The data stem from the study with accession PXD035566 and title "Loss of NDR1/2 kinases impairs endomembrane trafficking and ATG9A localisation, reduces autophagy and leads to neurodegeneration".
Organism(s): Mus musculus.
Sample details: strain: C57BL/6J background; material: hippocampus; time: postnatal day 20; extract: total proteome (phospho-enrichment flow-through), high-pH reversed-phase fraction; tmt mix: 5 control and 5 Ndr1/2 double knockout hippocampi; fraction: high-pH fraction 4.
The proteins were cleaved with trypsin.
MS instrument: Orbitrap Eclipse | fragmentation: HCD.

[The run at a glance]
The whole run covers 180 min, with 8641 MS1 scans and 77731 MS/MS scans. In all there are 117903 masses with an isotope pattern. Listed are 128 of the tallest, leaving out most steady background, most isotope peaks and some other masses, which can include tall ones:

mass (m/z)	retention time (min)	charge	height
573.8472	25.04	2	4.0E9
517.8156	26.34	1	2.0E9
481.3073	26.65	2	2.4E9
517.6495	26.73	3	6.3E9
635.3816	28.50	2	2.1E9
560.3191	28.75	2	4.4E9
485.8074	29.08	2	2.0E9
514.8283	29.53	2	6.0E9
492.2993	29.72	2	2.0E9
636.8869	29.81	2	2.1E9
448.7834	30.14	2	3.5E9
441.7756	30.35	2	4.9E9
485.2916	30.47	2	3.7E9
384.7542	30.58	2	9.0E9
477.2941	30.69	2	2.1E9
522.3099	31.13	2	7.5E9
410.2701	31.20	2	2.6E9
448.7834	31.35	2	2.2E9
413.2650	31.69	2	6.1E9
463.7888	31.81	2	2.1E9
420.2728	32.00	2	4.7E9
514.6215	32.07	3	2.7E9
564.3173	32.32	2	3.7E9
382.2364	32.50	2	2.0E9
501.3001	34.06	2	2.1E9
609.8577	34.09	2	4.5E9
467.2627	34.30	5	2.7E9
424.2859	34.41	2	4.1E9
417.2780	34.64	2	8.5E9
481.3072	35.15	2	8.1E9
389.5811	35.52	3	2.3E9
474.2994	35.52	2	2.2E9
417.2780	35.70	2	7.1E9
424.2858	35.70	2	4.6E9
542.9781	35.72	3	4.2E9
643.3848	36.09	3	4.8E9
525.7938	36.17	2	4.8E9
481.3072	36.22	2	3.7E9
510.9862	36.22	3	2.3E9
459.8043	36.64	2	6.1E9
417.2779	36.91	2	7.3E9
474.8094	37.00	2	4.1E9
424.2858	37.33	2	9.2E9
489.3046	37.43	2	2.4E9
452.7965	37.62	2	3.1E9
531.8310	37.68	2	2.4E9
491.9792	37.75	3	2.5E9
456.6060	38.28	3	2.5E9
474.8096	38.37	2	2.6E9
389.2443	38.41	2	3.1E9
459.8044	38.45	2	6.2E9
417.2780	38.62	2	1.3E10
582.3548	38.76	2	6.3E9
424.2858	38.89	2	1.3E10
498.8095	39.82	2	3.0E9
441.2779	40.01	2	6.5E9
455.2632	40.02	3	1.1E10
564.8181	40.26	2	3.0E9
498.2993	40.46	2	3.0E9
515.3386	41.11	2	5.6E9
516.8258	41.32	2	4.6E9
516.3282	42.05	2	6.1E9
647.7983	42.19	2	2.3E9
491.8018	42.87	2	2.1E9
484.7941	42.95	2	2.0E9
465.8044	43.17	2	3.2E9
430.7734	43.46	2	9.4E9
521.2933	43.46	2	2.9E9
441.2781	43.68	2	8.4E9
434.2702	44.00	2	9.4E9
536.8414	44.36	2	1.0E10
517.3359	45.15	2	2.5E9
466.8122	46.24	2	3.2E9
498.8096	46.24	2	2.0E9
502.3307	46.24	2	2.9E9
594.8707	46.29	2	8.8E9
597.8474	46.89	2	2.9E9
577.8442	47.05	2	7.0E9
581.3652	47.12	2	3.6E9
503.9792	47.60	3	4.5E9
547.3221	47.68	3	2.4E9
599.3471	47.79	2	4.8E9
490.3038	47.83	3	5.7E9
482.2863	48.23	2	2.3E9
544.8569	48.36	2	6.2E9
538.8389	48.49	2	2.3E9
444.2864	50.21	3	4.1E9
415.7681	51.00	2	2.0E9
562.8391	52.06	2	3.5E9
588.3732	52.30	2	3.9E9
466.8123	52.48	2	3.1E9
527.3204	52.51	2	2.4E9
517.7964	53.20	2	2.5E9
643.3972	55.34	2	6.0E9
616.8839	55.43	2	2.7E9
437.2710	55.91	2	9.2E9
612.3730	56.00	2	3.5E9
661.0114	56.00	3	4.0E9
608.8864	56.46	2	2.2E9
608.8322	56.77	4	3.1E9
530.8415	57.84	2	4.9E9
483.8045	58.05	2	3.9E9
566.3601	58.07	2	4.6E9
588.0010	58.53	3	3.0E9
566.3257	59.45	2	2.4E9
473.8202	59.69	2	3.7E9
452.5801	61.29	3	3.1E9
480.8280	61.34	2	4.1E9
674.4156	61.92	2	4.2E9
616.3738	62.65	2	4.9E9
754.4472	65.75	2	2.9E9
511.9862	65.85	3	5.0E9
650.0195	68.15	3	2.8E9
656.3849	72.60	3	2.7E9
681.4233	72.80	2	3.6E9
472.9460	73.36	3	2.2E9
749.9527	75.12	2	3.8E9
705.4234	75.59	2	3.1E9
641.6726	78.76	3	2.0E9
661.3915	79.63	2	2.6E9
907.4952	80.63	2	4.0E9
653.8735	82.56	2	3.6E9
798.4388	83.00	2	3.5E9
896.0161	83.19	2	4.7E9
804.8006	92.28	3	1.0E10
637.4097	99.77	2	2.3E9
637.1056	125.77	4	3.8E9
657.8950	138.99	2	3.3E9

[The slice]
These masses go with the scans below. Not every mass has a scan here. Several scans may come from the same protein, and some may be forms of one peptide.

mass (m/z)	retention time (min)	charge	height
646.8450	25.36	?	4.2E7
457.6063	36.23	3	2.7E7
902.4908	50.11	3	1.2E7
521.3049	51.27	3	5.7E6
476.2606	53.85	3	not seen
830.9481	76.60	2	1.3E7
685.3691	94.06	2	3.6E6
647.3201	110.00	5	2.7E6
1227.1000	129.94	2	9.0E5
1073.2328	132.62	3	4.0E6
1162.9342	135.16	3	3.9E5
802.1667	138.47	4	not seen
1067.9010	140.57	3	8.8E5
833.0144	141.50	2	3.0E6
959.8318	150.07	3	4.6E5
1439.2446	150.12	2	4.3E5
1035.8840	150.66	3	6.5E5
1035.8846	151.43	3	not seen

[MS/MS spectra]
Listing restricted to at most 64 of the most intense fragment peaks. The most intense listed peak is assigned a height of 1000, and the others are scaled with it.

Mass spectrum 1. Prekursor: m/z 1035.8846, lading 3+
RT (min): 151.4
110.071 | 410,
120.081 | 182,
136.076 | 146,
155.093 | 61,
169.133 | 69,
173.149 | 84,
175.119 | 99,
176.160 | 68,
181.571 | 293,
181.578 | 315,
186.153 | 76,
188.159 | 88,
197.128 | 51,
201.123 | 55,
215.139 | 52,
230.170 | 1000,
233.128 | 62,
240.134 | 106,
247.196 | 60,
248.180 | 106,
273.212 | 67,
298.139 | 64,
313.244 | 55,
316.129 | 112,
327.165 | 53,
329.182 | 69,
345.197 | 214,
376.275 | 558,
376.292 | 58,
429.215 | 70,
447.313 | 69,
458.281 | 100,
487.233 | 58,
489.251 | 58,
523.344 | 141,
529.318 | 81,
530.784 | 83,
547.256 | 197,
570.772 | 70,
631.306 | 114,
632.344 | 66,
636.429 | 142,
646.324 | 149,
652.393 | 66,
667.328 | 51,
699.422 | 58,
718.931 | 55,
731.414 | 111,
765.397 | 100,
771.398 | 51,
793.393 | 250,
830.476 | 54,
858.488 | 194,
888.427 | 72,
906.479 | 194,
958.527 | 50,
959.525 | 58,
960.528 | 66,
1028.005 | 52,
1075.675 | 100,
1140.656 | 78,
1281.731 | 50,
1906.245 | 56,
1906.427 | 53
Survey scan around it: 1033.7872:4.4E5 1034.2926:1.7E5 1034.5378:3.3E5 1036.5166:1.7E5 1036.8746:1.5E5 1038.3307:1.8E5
ID: (+229.16)-DIALGMQTEIEEQDDILDRLTTK(+229.16)
Estimated confidence: good
Alternatives: none
From: Synaptosomal-associated protein 29 (Snap29, Q9ERB0)
Assigned peaks: y1 +K(+229.16) 376.275, y7 1075.675, y9(2+) +DI 652.393, y14(2+) 959.525, b1 +(+229.16)-D 345.197, b2 +I 458.281, b3 +A 529.318, b5 +LG 699.422, b7 +MQ 958.527, cleaved tag 230.170

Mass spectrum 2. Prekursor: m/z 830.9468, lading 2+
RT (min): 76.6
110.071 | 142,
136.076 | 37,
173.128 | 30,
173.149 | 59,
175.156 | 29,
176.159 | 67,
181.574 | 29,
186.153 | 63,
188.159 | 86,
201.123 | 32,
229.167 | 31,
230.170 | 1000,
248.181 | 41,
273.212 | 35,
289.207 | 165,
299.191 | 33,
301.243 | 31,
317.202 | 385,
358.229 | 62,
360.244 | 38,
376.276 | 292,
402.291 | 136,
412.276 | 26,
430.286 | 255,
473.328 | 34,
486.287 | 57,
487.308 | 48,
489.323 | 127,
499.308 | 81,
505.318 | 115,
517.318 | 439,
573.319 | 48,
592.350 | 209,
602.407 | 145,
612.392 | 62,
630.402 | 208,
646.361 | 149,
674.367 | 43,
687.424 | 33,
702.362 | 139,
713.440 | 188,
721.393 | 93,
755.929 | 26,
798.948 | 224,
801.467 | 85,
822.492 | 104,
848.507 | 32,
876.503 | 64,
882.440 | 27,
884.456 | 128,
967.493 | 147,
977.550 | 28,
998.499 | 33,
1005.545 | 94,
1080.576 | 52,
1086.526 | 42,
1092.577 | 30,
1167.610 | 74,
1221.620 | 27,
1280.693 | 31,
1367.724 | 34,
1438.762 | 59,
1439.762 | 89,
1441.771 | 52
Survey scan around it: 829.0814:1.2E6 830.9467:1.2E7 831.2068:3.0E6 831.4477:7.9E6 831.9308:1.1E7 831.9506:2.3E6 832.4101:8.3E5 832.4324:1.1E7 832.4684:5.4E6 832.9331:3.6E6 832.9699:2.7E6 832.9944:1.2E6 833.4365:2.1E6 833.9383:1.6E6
ID: (+229.16)-SLSLM(+15.99)YESEK(+229.16)
Estimated confidence: firm
Alternatives: none
From: Synaptosomal-associated protein 29 (Snap29, Q9ERB0)
Assigned peaks: y1 +K(+229.16) 376.276, y2 +E 505.318, y3 +S 592.350, y4 +E 721.393, y5 +Y 884.456, b1 +(+229.16)-S 317.202, b2 +L 430.286, b3 +S 517.318, b4 +L 630.402, y2-H2O 487.308, y6-CH4SO 967.493, y7-CH4SO 1080.576, y8-CH4SO 1167.610, y9-CH4SO 1280.693, b2-H2O 412.276, b3-H2O 499.308, b4-H2O 612.392, b5-CH4SO 713.440, b6-CH4SO 876.503, b7-CH4SO 1005.545, b8-CH4SO 1092.577, b9-CH4SO 1221.620, a1 289.207, a2 402.291, a3 489.323, a4 602.407, precursor-CH4SO(2+) 798.948, LS-CO internal 173.128, LS internal 201.123, imm(Y) 136.076, cleaved tag 230.170
Apparently also in the isolation window: (+229.16)-QQSEPASELGHSLNENVLK(+229.16)PAQEK(+229.16)/4 at m/z 830.95, with b2 486.287, b3 573.319, b4 702.362, y5 801.467, b8 1086.526

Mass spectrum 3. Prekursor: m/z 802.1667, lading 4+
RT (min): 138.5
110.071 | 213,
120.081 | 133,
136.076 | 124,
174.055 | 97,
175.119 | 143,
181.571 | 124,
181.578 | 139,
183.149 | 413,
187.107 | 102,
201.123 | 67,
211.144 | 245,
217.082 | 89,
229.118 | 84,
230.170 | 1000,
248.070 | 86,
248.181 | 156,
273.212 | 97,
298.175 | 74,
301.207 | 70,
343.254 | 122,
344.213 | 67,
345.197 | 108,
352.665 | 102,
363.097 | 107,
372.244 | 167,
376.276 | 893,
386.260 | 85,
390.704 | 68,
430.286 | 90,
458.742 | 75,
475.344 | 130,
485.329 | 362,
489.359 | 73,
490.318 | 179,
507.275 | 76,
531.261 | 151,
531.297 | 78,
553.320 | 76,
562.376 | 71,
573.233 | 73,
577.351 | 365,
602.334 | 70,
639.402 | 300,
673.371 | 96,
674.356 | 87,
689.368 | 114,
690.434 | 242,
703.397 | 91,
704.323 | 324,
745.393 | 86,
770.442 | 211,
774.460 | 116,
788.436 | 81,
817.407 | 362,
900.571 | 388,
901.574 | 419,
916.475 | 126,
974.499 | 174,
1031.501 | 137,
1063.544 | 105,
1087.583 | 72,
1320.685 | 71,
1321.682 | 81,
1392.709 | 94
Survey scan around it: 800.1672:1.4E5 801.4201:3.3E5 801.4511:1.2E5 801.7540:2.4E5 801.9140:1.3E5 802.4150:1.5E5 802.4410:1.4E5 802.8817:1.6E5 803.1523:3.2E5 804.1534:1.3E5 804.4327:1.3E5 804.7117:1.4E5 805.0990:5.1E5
ID: (+229.16)-AALPGMLSELDVDVNEGSLMELHGHIAR with an M+2 precursor
Estimated confidence: good
Alternatives: none
From: MKIAA0225 protein (Nup205, Q6ZQG1)
Assigned peaks: y1 +R 175.119, y5 553.320, y9 1063.544, y12 +GSL 1320.685, b1 +(+229.16)-A 301.207, b2 +A 372.244, b3 +L 485.329, b5 +PG 639.402, b6 +M 770.442, a1 273.212, imm(H) 110.071, cleaved tag 230.170, y12 isotope 1321.682

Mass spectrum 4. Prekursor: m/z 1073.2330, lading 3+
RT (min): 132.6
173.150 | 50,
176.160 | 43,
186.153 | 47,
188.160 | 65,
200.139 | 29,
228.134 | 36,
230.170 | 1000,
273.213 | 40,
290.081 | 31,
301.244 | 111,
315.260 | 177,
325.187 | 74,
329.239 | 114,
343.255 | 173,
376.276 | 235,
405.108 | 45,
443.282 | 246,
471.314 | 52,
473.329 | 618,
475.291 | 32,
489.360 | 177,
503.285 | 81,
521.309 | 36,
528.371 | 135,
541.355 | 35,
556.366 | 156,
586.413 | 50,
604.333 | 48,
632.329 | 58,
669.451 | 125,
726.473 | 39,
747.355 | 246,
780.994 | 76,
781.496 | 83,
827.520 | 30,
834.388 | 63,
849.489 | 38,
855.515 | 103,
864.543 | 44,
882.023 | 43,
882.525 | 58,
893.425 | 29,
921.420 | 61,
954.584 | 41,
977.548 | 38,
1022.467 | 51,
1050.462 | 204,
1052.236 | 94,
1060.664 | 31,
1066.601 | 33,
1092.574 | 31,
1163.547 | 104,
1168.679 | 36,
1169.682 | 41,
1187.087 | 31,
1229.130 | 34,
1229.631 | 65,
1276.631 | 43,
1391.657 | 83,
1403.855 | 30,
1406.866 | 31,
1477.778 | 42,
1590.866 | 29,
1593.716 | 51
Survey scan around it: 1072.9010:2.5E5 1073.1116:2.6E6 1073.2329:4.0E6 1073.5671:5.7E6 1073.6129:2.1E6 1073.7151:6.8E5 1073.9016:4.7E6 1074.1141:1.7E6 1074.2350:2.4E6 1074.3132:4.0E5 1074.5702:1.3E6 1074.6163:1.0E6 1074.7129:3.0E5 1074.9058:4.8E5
ID: (+229.16)-IC(+57.02)EDSSELLDSDALNRPLNIM(+15.99)IPK(+229.16)
Estimated confidence: firm
Alternatives: none
From: Transportin-2 (Tnpo2, Q99LG2)
Assigned peaks: y1 +K(+229.16) 376.276, y2 +P 473.329, y3 +I 586.413, b1 +(+229.16)-I 343.255, b2 +C(+57.02) 503.285, b3 +E 632.329, b4 +D 747.355, b5 +S 834.388, b6 +S 921.420, b7 +E 1050.462, b8 +L 1163.547, b9 +L 1276.631, b10 +D 1391.657, b12 +SD 1593.716, a1 315.260, a2 475.291, a3 604.333, a6 893.425, a7 1022.467, PLN internal 325.187, C(+57.02)ED internal 405.108, cleaved tag 230.170
Apparently also in the isolation window: (+229.16)-VNIIGEVVDQGSTDLK(+229.16)/2 at m/z 1073.11, with b2 443.282, y2 489.360, b3 556.366, b4 669.451, b5 726.473, y6 849.489, b6 855.515, b7 954.584, y7 977.548, y8 1092.574, b9 1168.679

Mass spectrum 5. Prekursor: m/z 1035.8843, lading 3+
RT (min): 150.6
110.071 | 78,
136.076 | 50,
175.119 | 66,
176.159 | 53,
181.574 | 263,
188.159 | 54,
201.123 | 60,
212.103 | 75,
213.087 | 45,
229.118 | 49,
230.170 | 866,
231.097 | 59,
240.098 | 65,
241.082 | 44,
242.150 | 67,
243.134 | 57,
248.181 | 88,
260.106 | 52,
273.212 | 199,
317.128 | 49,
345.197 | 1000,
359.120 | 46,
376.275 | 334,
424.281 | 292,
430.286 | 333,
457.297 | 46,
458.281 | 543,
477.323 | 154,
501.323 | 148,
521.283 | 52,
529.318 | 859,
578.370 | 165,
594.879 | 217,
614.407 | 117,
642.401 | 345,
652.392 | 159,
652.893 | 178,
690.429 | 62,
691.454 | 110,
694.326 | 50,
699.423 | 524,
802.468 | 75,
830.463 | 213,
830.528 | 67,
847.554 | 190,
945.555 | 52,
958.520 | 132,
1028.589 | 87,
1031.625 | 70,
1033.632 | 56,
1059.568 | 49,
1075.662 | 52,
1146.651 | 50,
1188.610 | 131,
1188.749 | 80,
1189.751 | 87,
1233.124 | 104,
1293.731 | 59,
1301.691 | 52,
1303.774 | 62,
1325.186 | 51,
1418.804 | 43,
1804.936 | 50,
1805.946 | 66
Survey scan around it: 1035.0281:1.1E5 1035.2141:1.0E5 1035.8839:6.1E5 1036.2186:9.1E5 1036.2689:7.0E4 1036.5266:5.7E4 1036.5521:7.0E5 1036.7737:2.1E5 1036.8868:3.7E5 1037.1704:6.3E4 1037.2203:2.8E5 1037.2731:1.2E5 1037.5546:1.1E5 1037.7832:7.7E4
The same precursor as scan 1. The peaks in common include that scan's b1, b2, b3, b5, b7, y1, y7 and y9(2+).
ID: (+229.16)-DIALGMQTEIEEQDDILDRLTTK(+229.16)
Estimated confidence: firm
Alternatives: none
From: Synaptosomal-associated protein 29 (Snap29, Q9ERB0)
Assigned peaks: y1 +K(+229.16) 376.275, y2 +T 477.323, y3 +T 578.370, y4 +L 691.454, y5 +R 847.554, y5(2+) 424.281, y7 +LD 1075.662, y8 +I 1188.749, y8(2+) 594.879, y9 +D 1303.774, y9(2+) 652.392, y10 +D 1418.804, y13 +EEQ 1804.936, b1 +(+229.16)-D 345.197, b2 +I 458.281, b3 +A 529.318, b4 +L 642.401, b5 +G 699.423, b6 +M 830.463, b7 +Q 958.520, b8 +T 1059.568, b9 +E 1188.610, b10 +I 1301.691, y5-NH3 830.528, y6-NH3 945.555, a2 430.286, a3 501.323, a4 614.407, a6 802.468, DI-CO internal 201.123, TE-H2O internal 213.087, DI internal 229.118, TE internal 231.097, ALG internal 242.150, EI internal 243.134, MQ internal 260.106, GMQ internal 317.128, QDD internal 359.120, cleaved tag 230.170, y9(2+) isotope 652.893, y8 isotope 1189.751, y13 isotope 1805.946

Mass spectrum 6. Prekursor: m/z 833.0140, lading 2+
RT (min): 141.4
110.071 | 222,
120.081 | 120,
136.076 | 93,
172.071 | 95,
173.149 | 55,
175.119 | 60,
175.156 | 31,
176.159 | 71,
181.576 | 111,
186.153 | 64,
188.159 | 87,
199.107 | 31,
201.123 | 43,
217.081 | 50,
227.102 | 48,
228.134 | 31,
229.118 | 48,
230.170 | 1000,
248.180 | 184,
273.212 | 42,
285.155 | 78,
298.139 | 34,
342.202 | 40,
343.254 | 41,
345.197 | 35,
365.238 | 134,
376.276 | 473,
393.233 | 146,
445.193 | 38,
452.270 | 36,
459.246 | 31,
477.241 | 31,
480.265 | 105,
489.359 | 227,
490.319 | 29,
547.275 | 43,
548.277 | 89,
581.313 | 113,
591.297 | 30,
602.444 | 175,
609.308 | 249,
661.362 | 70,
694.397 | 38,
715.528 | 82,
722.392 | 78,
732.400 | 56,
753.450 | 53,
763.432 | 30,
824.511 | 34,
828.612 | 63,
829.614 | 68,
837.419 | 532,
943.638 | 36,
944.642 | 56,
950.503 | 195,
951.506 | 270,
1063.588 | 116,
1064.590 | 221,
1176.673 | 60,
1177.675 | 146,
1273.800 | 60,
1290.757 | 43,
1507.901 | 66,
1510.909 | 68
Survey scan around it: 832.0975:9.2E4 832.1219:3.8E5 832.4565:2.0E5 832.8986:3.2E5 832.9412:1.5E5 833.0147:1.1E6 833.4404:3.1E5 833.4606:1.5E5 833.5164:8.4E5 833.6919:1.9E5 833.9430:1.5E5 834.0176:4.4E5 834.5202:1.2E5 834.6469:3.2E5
ID: (+229.16)-YSEIDIILLK(+229.16)
Estimated confidence: firm
Alternatives: none
From: Transportin-2 (Tnpo2, Q99LG2)
Assigned peaks: y1 +K(+229.16) 376.276, y2 +L 489.359, y3 +L 602.444, y4 +I 715.528, y5 +I 828.612, y6 +D 943.638, b1 +(+229.16)-Y 393.233, b2 +S 480.265, b3 +E 609.308, b4 +I 722.392, b5 +D 837.419, b6 +I 950.503, b7 +I 1063.588, b8 +L 1176.673, b3-H2O 591.297, a1 365.238, a2 452.270, a3 581.313, a4 694.397, ID-CO internal 201.123, SE internal 217.081, ID internal 229.118, IDI internal 342.202, SEID internal 445.193, imm(Y) 136.076, cleaved tag 230.170

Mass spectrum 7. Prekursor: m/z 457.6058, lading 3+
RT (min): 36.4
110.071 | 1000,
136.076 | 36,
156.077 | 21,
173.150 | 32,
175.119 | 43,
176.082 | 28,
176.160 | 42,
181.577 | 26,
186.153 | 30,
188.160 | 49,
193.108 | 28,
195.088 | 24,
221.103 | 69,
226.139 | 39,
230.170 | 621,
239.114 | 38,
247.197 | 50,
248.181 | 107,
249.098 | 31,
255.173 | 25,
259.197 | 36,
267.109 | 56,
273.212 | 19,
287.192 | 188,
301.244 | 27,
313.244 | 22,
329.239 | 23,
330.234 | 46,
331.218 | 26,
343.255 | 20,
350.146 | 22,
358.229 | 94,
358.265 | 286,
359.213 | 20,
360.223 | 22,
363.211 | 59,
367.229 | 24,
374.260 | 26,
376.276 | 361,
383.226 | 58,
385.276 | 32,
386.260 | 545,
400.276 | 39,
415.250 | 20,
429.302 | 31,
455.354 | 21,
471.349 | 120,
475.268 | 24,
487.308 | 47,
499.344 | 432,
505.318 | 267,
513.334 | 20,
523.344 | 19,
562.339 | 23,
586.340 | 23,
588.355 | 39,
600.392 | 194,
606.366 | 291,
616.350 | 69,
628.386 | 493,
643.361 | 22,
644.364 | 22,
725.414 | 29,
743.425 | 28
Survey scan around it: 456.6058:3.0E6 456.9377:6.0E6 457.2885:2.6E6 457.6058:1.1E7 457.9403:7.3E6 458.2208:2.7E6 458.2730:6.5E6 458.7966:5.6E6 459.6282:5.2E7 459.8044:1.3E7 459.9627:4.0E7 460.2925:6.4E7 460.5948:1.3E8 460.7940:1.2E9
ID: (+229.16)-GVLEHTEK(+229.16)
Estimated confidence: firm
Alternatives: none
From: Synaptosomal-associated protein 29 (Snap29, Q9ERB0)
Assigned peaks: y1 +K(+229.16) 376.276, y2 +E 505.318, y3 +T 606.366, y4 +H 743.425, b1 +(+229.16)-G 287.192, b2 +V 386.260, b3 +L 499.344, b4 +E 628.386, b5(2+) +H 383.226, y2-H2O 487.308, y3-H2O 588.355, y4-H2O 725.414, y4-H2O(2+) 363.211, a1 259.197, a2 358.265, a3 471.349, a4 600.392, HT-H2O internal 221.103, HT internal 239.114, EH-H2O internal 249.098, EH internal 267.109, imm(H) 110.071, cleaved tag 230.170

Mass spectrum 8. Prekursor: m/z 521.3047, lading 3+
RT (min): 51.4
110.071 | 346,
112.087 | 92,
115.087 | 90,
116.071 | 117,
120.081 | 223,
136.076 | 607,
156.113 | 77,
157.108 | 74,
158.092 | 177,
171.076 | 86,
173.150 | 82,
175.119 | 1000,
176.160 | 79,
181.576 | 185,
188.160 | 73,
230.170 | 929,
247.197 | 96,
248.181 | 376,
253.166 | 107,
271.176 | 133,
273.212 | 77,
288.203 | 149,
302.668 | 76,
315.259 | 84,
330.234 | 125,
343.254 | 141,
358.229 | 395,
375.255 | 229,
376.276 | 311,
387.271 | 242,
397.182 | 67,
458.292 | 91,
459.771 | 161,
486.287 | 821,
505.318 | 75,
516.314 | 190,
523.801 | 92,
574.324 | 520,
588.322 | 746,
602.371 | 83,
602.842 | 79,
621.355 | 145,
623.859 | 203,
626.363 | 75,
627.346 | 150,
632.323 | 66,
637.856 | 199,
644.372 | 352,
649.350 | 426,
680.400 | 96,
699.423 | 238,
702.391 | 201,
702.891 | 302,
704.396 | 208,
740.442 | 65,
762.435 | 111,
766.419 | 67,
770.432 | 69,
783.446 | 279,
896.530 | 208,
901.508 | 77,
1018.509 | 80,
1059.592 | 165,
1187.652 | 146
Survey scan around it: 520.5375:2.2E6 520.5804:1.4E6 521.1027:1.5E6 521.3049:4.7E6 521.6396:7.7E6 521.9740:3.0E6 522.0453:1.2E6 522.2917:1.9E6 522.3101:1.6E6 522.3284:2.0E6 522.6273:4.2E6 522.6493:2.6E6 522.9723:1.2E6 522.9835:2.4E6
ID: (+229.16)-QQYLRQEVLR
Estimated confidence: firm
Alternatives: none
From: Synaptosomal-associated protein 29 (Snap29, Q9ERB0)
Assigned peaks: y1 +R 175.119, y2 +L 288.203, y3 +V 387.271, y4 +E 516.314, y5 +Q 644.372, y9(2+) 602.842, b1 +(+229.16)-Q 358.229, b2 +Q 486.287, b3 +Y 649.350, b4 +L 762.435, b5(2+) +R 459.771, b6(2+) +Q 523.801, b7(2+) +E 588.322, b8(2+) +V 637.856, y1-H2O 157.108, y1-NH3 158.092, y2-NH3 271.176, y5-H2O 626.363, y5-NH3 627.346, y6-NH3 783.446, y7-NH3 896.530, y8-NH3 1059.592, y9-NH3 1187.652, b3-NH3 632.323, b5-NH3 901.508, a1 330.234, a2 458.292, a3 621.355, imm(R-NH3) 112.087, imm(Y) 136.076, cleaved tag 230.170

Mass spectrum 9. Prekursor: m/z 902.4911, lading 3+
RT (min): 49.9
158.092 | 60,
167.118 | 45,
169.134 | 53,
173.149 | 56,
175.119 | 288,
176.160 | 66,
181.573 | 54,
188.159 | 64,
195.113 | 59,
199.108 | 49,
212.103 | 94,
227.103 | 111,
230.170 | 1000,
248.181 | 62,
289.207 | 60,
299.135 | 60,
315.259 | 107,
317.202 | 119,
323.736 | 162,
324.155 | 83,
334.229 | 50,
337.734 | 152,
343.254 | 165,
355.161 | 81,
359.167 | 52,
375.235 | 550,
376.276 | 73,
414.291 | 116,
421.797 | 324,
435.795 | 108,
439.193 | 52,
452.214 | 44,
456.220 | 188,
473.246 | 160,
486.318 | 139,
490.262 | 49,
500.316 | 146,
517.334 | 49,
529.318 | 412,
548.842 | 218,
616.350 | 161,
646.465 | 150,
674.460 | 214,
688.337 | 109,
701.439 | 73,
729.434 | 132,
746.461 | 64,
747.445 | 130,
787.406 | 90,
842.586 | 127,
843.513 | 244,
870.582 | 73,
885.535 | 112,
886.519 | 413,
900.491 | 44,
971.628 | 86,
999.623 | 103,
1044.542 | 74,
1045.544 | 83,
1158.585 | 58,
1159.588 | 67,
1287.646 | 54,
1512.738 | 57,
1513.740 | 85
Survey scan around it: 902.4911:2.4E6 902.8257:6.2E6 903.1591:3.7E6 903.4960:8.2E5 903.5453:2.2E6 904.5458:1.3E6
ID: (+229.16)-SK(+229.16)PVEPPPEQNGSIVSQPNSR
Estimated confidence: firm
Alternatives: none
From: Synaptosomal-associated protein 29 (Snap29, Q9ERB0)
Assigned peaks: y1 +R 175.119, y4 +PNS 473.246, y6 +SQ 688.337, y7 +V 787.406, y8 +I 900.491, y10 +GS 1044.542, y11 +N 1158.585, y14 +PEQ 1512.738, b1 +(+229.16)-S 317.202, b2 +K(+229.16) 674.460, b2(2+) 337.734, b4 +PV 870.582, b4(2+) 435.795, b5 +E 999.623, b5(2+) 500.316, b6(2+) +P 548.842, y1-NH3 158.092, y3-NH3 359.167, y4-NH3 456.220, a1 289.207, a2 646.465, a4 842.586, a5 971.628, PNS internal 299.135, EPP internal 324.155, PEQ internal 355.161, PPEQ internal 452.214, cleaved tag 230.170, y10 isotope 1045.544, y11 isotope 1159.588, y14 isotope 1513.740

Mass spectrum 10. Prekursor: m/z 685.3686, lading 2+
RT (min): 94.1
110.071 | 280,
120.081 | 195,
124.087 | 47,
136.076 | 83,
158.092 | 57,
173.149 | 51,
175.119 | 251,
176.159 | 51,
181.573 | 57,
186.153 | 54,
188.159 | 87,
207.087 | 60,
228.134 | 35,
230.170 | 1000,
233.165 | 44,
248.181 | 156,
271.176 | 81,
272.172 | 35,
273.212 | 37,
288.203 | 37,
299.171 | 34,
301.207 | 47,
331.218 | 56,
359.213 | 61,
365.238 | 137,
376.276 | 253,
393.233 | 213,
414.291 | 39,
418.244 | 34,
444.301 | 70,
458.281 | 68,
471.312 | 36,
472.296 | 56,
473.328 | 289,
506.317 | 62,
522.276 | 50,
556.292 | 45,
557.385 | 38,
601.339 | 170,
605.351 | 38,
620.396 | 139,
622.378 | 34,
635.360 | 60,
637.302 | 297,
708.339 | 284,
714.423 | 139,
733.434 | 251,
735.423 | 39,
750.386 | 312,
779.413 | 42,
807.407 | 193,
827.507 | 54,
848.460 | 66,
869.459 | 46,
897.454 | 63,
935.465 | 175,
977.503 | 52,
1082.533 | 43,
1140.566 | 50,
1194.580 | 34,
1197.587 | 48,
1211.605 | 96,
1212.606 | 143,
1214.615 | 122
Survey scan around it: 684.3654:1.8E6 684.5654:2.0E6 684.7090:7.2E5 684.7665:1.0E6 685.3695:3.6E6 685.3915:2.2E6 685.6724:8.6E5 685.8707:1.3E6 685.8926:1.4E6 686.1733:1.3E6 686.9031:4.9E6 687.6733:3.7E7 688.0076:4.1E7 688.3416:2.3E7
ID: (+229.16)-YEDAVQFIR
Estimated confidence: firm
Alternatives: none
From: Protein tyrosine phosphatase type IVA 1 (Ptp4a1, Q63739) (or a close relative)
Assigned peaks: y1 +R 175.119, y2 +I 288.203, y6 733.434, y7 +D 848.460, y8 +E 977.503, b1 +(+229.16)-Y 393.233, b2 +E 522.276, b3 +D 637.302, b4 +A 708.339, b5 +V 807.407, b6 +Q 935.465, b7 +F 1082.533, y1-NH3 158.092, y2-NH3 271.176, y3-NH3 418.244, a1 365.238, a5 779.413, AVQ internal 299.171, imm(F) 120.081, imm(Y) 136.076, cleaved tag 230.170
Apparently also in the isolation window: (+229.16)-YLEDFPK(+229.16)/2 at m/z 685.39, with y1 376.276, y2 473.328, b2 506.317, y3 620.396, b3 635.360, y4 735.423, b4 750.386, b5 897.454

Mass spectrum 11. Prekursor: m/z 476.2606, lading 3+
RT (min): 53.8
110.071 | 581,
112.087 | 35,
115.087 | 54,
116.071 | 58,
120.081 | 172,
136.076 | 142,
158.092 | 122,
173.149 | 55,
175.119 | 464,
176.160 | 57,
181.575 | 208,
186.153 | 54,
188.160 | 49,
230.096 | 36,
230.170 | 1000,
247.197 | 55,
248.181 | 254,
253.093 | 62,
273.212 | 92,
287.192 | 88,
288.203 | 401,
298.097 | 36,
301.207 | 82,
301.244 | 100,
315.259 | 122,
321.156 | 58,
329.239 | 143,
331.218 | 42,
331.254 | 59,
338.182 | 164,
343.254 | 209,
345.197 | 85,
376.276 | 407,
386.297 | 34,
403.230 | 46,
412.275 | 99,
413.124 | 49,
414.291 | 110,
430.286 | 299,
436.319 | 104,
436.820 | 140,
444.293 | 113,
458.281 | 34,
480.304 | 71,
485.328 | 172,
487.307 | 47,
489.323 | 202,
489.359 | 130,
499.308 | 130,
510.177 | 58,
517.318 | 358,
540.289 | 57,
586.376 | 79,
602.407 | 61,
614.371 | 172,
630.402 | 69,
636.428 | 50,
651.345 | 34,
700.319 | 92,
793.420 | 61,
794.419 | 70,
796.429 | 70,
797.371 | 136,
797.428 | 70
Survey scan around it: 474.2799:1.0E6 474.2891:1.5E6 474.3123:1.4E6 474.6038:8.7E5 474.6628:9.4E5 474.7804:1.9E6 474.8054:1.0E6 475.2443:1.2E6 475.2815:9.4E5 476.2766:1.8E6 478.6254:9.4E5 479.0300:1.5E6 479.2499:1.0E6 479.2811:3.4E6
ID: (+229.16)-LSSIPC(+57.02)HDIR
Estimated confidence: firm
Alternatives: none
From: Sphingosine-1-phosphate phosphatase 1 (Sgpp1, Q9JI99)
Assigned peaks: y1 +R 175.119, y2 +I 288.203, y3 +D 403.230, y4 +H 540.289, y5 +C(+57.02) 700.319, y6 +P 797.371, b1 +(+229.16)-L 343.254, b2 +S 430.286, b3 +S 517.318, b4 +I 630.402, y1-NH3 158.092, b2-H2O 412.275, b3-H2O 499.308, a1 315.259, a3 489.323, a4 602.407, C(+57.02)HD internal 413.124, PC(+57.02)HD internal 510.177, imm(H) 110.071, imm(R-NH3) 112.087, cleaved tag 230.170

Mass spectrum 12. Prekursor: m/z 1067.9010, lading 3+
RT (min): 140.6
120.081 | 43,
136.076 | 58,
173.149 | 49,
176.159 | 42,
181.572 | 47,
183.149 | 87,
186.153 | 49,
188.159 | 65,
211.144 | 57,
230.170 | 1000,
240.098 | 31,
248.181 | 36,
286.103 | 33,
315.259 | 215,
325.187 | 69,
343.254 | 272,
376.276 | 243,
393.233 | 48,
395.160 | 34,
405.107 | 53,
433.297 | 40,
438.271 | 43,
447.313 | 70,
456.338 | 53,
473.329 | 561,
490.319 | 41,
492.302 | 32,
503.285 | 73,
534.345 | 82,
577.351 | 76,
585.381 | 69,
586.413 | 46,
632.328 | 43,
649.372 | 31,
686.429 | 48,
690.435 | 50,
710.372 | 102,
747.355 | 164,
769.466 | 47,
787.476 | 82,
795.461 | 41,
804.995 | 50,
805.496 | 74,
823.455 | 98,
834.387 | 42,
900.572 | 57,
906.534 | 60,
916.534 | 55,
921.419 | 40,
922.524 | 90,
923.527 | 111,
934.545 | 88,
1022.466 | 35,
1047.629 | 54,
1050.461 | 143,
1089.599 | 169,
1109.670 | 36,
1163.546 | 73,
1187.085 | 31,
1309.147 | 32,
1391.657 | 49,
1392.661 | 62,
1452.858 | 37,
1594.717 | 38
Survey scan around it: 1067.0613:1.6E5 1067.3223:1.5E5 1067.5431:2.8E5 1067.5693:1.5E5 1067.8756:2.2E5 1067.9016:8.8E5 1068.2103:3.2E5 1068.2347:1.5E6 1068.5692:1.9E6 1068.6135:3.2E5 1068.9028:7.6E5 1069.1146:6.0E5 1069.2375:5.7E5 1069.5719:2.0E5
Compared with scan 4, the neutral mass is about 16.00 Da lighter. Shared peaks include scan 4's b5, b6, b7, b8, b10, y1, y2 and y3.
ID: (+229.16)-IC(+57.02)EDSSELLDSDALNRPLNIMIPK(+229.16)
Estimated confidence: firm
Alternatives: none
From: Transportin-2 (Tnpo2, Q99LG2)
Assigned peaks: y1 +K(+229.16) 376.276, y2 +P 473.329, y3 +I 586.413, y12(2+) 804.995, b1 +(+229.16)-I 343.254, b2 +C(+57.02) 503.285, b3 +E 632.328, b4 +D 747.355, b5 +S 834.387, b6 +S 921.419, b7 +E 1050.461, b8 +L 1163.546, b10 +LD 1391.657, a1 315.259, a7 1022.466, PLN internal 325.187, C(+57.02)ED internal 405.107, PLNI internal 438.271, cleaved tag 230.170, y12(2+) isotope 805.496, b10 isotope 1392.661
Apparently also in the isolation window: (+229.16)-ILETTFIPTIEDTGK(+229.16)/2 at m/z 1068.61, with y2 433.297, b2 456.338, y3 534.345, b3 585.381, y4 649.372, b4 686.429, b5 787.476, b6 934.545, b7 1047.629, y8 1089.599

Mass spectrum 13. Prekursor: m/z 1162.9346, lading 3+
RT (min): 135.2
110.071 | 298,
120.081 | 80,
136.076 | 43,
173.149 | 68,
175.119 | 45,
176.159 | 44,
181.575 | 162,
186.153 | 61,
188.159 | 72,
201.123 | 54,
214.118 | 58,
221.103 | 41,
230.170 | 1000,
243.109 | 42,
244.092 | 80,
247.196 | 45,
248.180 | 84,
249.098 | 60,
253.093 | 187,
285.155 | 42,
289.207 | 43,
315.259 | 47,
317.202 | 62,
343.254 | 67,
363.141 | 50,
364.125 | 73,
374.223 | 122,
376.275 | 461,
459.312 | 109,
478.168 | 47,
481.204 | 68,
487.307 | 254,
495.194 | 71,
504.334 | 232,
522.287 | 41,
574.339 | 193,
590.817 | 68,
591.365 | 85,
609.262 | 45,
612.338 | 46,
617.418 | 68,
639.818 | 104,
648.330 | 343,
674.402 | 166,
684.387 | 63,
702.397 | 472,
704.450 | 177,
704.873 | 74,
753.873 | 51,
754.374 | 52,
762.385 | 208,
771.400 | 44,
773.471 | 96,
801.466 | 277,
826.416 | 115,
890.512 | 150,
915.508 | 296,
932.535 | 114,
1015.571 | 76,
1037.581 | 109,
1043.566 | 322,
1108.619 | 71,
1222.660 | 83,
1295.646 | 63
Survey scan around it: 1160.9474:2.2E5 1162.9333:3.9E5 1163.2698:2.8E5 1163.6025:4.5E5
ID: (+229.16)-SGLSQVNQHDIDQLQSDAVNAFGESLQK(+229.16)
Estimated confidence: firm
Alternatives: none
From: MKIAA0225 protein (Nup205, Q6ZQG1)
Assigned peaks: y1 +K(+229.16) 376.275, y2 +Q 504.334, y3 +L 617.418, y4 +S 704.450, y6 +GE 890.512, y7 +F 1037.581, y8 +A 1108.619, y9 +N 1222.660, b1 +(+229.16)-S 317.202, b2 +G 374.223, b3 +L 487.307, b4 +S 574.339, b5 +Q 702.397, b6 +V 801.466, b7 +N 915.508, b8 +Q 1043.566, b9(2+) +H 590.817, b10 +D 1295.646, b10(2+) 648.330, b11(2+) +I 704.873, b12(2+) +D 762.385, b13(2+) +Q 826.416, b5-H2O 684.387, b10-NH3(2+) 639.818, b12-NH3(2+) 753.873, a1 289.207, a3 459.312, a5 674.402, a6 773.471, a8 1015.571, LS internal 201.123, VN internal 214.118, NQ internal 243.109, DQ internal 244.092, HD internal 253.093, AVN internal 285.155, HDID internal 481.204, NQHD internal 495.194, imm(H) 110.071, imm(F) 120.081, cleaved tag 230.170, b12-NH3(2+) isotope 754.374

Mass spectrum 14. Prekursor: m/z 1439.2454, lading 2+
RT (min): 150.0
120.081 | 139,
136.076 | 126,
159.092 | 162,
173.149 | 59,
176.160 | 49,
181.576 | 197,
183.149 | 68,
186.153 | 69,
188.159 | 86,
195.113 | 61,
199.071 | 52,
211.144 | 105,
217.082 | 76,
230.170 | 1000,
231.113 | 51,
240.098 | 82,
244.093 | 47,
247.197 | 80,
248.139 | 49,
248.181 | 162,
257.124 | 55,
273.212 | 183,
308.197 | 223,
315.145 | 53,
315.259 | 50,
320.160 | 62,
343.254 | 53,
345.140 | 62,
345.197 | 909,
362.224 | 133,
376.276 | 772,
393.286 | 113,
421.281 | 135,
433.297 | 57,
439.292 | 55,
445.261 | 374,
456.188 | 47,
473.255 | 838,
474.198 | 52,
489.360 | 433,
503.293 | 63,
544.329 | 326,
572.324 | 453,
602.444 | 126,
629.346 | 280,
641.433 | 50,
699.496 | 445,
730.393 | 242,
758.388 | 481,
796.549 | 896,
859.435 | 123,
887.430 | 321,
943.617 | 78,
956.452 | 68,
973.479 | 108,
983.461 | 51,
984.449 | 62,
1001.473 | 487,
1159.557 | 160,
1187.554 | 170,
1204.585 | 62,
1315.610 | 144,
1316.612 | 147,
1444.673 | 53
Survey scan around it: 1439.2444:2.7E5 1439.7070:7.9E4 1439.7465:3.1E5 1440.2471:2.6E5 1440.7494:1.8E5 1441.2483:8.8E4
ID: (+229.16)-DQVGEENWQQFSEQFPPLLK(+229.16)
Estimated confidence: firm
Alternatives: none
From: Transportin-2 (Tnpo2, Q99LG2)
Assigned peaks: y1 +K(+229.16) 376.276, y2 +L 489.360, y3 +L 602.444, y4 +P 699.496, y5 +P 796.549, y6 +F 943.617, b1 +(+229.16)-D 345.197, b2 +Q 473.255, b3 +V 572.324, b4 +G 629.346, b5 +E 758.388, b6 +E 887.430, b7 +N 1001.473, b8 +W 1187.554, b9 +Q 1315.610, b7-H2O 983.461, b7-NH3 984.449, a2 445.261, a3 544.329, a5 730.393, a6 859.435, a7 973.479, a8 1159.557, PL-CO internal 183.149, PP internal 195.113, SE-H2O internal 199.071, PL internal 211.144, SE internal 217.082, EN internal 244.093, QQ internal 257.124, PPL internal 308.197, WQ internal 315.145, SEQ internal 345.140, PPLL internal 421.281, imm(F) 120.081, imm(W) 159.092, cleaved tag 230.170, b9 isotope 1316.612

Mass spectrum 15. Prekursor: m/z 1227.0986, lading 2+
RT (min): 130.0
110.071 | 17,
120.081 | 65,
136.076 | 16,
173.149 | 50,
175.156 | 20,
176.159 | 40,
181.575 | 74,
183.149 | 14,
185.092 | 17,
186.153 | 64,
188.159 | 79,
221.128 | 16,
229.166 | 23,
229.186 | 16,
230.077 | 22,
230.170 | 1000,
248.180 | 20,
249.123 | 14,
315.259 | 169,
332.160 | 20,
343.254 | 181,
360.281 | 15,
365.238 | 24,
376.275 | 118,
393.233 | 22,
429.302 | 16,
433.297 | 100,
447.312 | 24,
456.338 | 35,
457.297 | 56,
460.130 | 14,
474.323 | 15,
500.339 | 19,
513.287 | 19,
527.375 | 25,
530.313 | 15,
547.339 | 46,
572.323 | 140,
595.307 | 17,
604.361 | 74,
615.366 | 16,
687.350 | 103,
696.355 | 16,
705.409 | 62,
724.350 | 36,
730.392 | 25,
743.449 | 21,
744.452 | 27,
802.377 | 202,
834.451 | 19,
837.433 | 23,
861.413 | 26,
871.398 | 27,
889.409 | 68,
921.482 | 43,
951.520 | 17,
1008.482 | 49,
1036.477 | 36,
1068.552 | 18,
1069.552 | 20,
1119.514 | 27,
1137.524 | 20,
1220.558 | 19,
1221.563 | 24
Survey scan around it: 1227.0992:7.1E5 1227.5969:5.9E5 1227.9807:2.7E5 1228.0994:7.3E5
ID: (+229.16)-INDDDSFTTFFSETGNGK(+229.16)
Estimated confidence: firm
Alternatives: none
From: Tubulin alpha-8 chain (Tuba8, Q9JJZ2)
Assigned peaks: y1 +K(+229.16) 376.275, y2 +G 433.297, y3 +N 547.339, y4 +G 604.361, y5 +T 705.409, y6 +E 834.451, y7 +S 921.482, y8 +F 1068.552, b1 +(+229.16)-I 343.254, b2 +N 457.297, b3 +D 572.323, b4 +D 687.350, b5 +D 802.377, b6 +S 889.409, b7 +F 1036.477, b8 +T 1137.524, y3-NH3 530.313, b6-H2O 871.398, b8-H2O 1119.514, b9-H2O 1220.558, a1 315.259, a2 429.302, a6 861.413, a7 1008.482, FT-CO internal 221.128, ND internal 230.077, FT internal 249.123, NDDD internal 460.130, imm(F) 120.081, cleaved tag 230.170, y8 isotope 1069.552, b9-H2O isotope 1221.563

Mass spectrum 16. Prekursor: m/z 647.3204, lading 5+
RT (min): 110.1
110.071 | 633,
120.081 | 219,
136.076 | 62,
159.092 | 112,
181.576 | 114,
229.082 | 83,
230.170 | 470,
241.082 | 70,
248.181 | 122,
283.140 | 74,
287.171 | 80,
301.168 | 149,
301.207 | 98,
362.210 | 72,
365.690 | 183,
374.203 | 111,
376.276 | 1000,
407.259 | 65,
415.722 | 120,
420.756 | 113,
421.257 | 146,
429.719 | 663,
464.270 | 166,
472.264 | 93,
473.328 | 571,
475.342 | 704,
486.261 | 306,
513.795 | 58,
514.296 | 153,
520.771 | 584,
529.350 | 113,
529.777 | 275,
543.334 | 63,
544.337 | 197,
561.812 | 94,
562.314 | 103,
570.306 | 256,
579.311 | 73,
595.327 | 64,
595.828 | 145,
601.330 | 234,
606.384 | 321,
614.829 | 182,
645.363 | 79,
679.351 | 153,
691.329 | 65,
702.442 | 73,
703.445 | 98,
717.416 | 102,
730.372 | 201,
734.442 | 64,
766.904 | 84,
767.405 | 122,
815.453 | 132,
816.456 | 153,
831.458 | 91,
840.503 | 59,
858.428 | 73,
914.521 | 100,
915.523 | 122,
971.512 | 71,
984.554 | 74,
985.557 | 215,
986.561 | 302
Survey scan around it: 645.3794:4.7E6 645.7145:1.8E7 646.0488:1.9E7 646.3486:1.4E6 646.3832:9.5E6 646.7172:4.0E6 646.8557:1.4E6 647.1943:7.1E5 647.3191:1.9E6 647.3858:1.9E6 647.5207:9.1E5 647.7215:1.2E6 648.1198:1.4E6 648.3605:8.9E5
ID: (+229.16)-AYHEQLSVAEITSSC(+57.02)FEP(+15.99)NSQMVK(+229.16) with an M+3 precursor
Estimated confidence: fair
Alternatives: (+229.16)-AYHEQLSVAEITSSC(+57.02)FEPN(+0.98)SQM(+15.99)VK(+229.16) with an M+2 precursor [speculative]
From: Tubulin alpha-8 chain (Tuba8, Q9JJZ2)
Assigned peaks (first sequence): y1 +K(+229.16) 376.276, y2 +V 475.342, y3 +M 606.384, y4 +Q 734.442, b1 +(+229.16)-A 301.207, b2 +Y 464.270, b3 +H 601.330, b3(2+) 301.168, b4 +E 730.372, b4(2+) 365.690, b5 +Q 858.428, b5(2+) 429.719, b6 +L 971.512, b6(2+) 486.261, b7(2+) +S 529.777, b8(2+) +V 579.311, b9(2+) +A 614.829, b10(2+) +E 679.351, y4-NH3 717.416, b7-H2O(2+) 520.771, b8-H2O(2+) 570.306, imm(H) 110.071, imm(F) 120.081, imm(Y) 136.076, cleaved tag 230.170

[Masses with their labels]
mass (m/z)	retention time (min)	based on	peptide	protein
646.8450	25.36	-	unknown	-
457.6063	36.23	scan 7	(+229.16)-GVLEHTEK(+229.16)	Snap29
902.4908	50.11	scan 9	(+229.16)-SK(+229.16)PVEPPPEQNGSIVSQPNSR	Snap29
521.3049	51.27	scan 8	(+229.16)-QQYLRQEVLR	Snap29
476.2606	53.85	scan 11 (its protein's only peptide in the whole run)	(+229.16)-LSSIPC(+57.02)HDIR	Sgpp1 (rests on one peptide)
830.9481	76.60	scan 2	(+229.16)-SLSLM(+15.99)YESEK(+229.16)	Snap29
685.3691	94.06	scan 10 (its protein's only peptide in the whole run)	(+229.16)-YEDAVQFIR	Ptp4a1 (or a close relative) (rests on one peptide)
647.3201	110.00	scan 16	(+229.16)-AYHEQLSVAEITSSC(+57.02)FEP(+15.99)NSQMVK(+229.16) with an M+3 precursor (modification uncertain)	Tuba8
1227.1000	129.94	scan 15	(+229.16)-INDDDSFTTFFSETGNGK(+229.16)	Tuba8
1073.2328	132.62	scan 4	(+229.16)-IC(+57.02)EDSSELLDSDALNRPLNIM(+15.99)IPK(+229.16)	Tnpo2
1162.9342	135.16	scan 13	(+229.16)-SGLSQVNQHDIDQLQSDAVNAFGESLQK(+229.16)	Nup205
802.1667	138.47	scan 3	(+229.16)-AALPGMLSELDVDVNEGSLMELHGHIAR with an M+2 precursor	Nup205
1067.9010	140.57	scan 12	(+229.16)-IC(+57.02)EDSSELLDSDALNRPLNIMIPK(+229.16)	Tnpo2
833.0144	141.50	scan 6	(+229.16)-YSEIDIILLK(+229.16)	Tnpo2
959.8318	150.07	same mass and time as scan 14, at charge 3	(+229.16)-DQVGEENWQQFSEQFPPLLK(+229.16)	Tnpo2
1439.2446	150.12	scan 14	(+229.16)-DQVGEENWQQFSEQFPPLLK(+229.16)	Tnpo2
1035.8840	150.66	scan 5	(+229.16)-DIALGMQTEIEEQDDILDRLTTK(+229.16)	Snap29
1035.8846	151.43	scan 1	(+229.16)-DIALGMQTEIEEQDDILDRLTTK(+229.16)	Snap29

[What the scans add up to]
- Scans 1, 2, 5, 7, 8 and 9: 5 peptides of Synaptosomal-associated protein 29 (Snap29, Q9ERB0). These scans cover residues 42-51, 63-72, 86-93, 125-145 and 220-242 of its 260 residues.
- Scans 3 and 13: 2 peptides of MKIAA0225 protein (Nup205, Q6ZQG1). These scans cover residues 1742-1769 and 2005-2032 of its 2067 residues.
- Scans 4, 6, 12 and 14: 3 peptides of Transportin-2 (Tnpo2, Q99LG2). These scans cover residues 153-176, 308-317 and 859-878 of its 887 residues.
- Scans 15 and 16: 2 peptides of Tubulin alpha-8 chain (Tuba8, Q9JJZ2). These scans cover residues 43-60 and 281-304 of its 449 residues.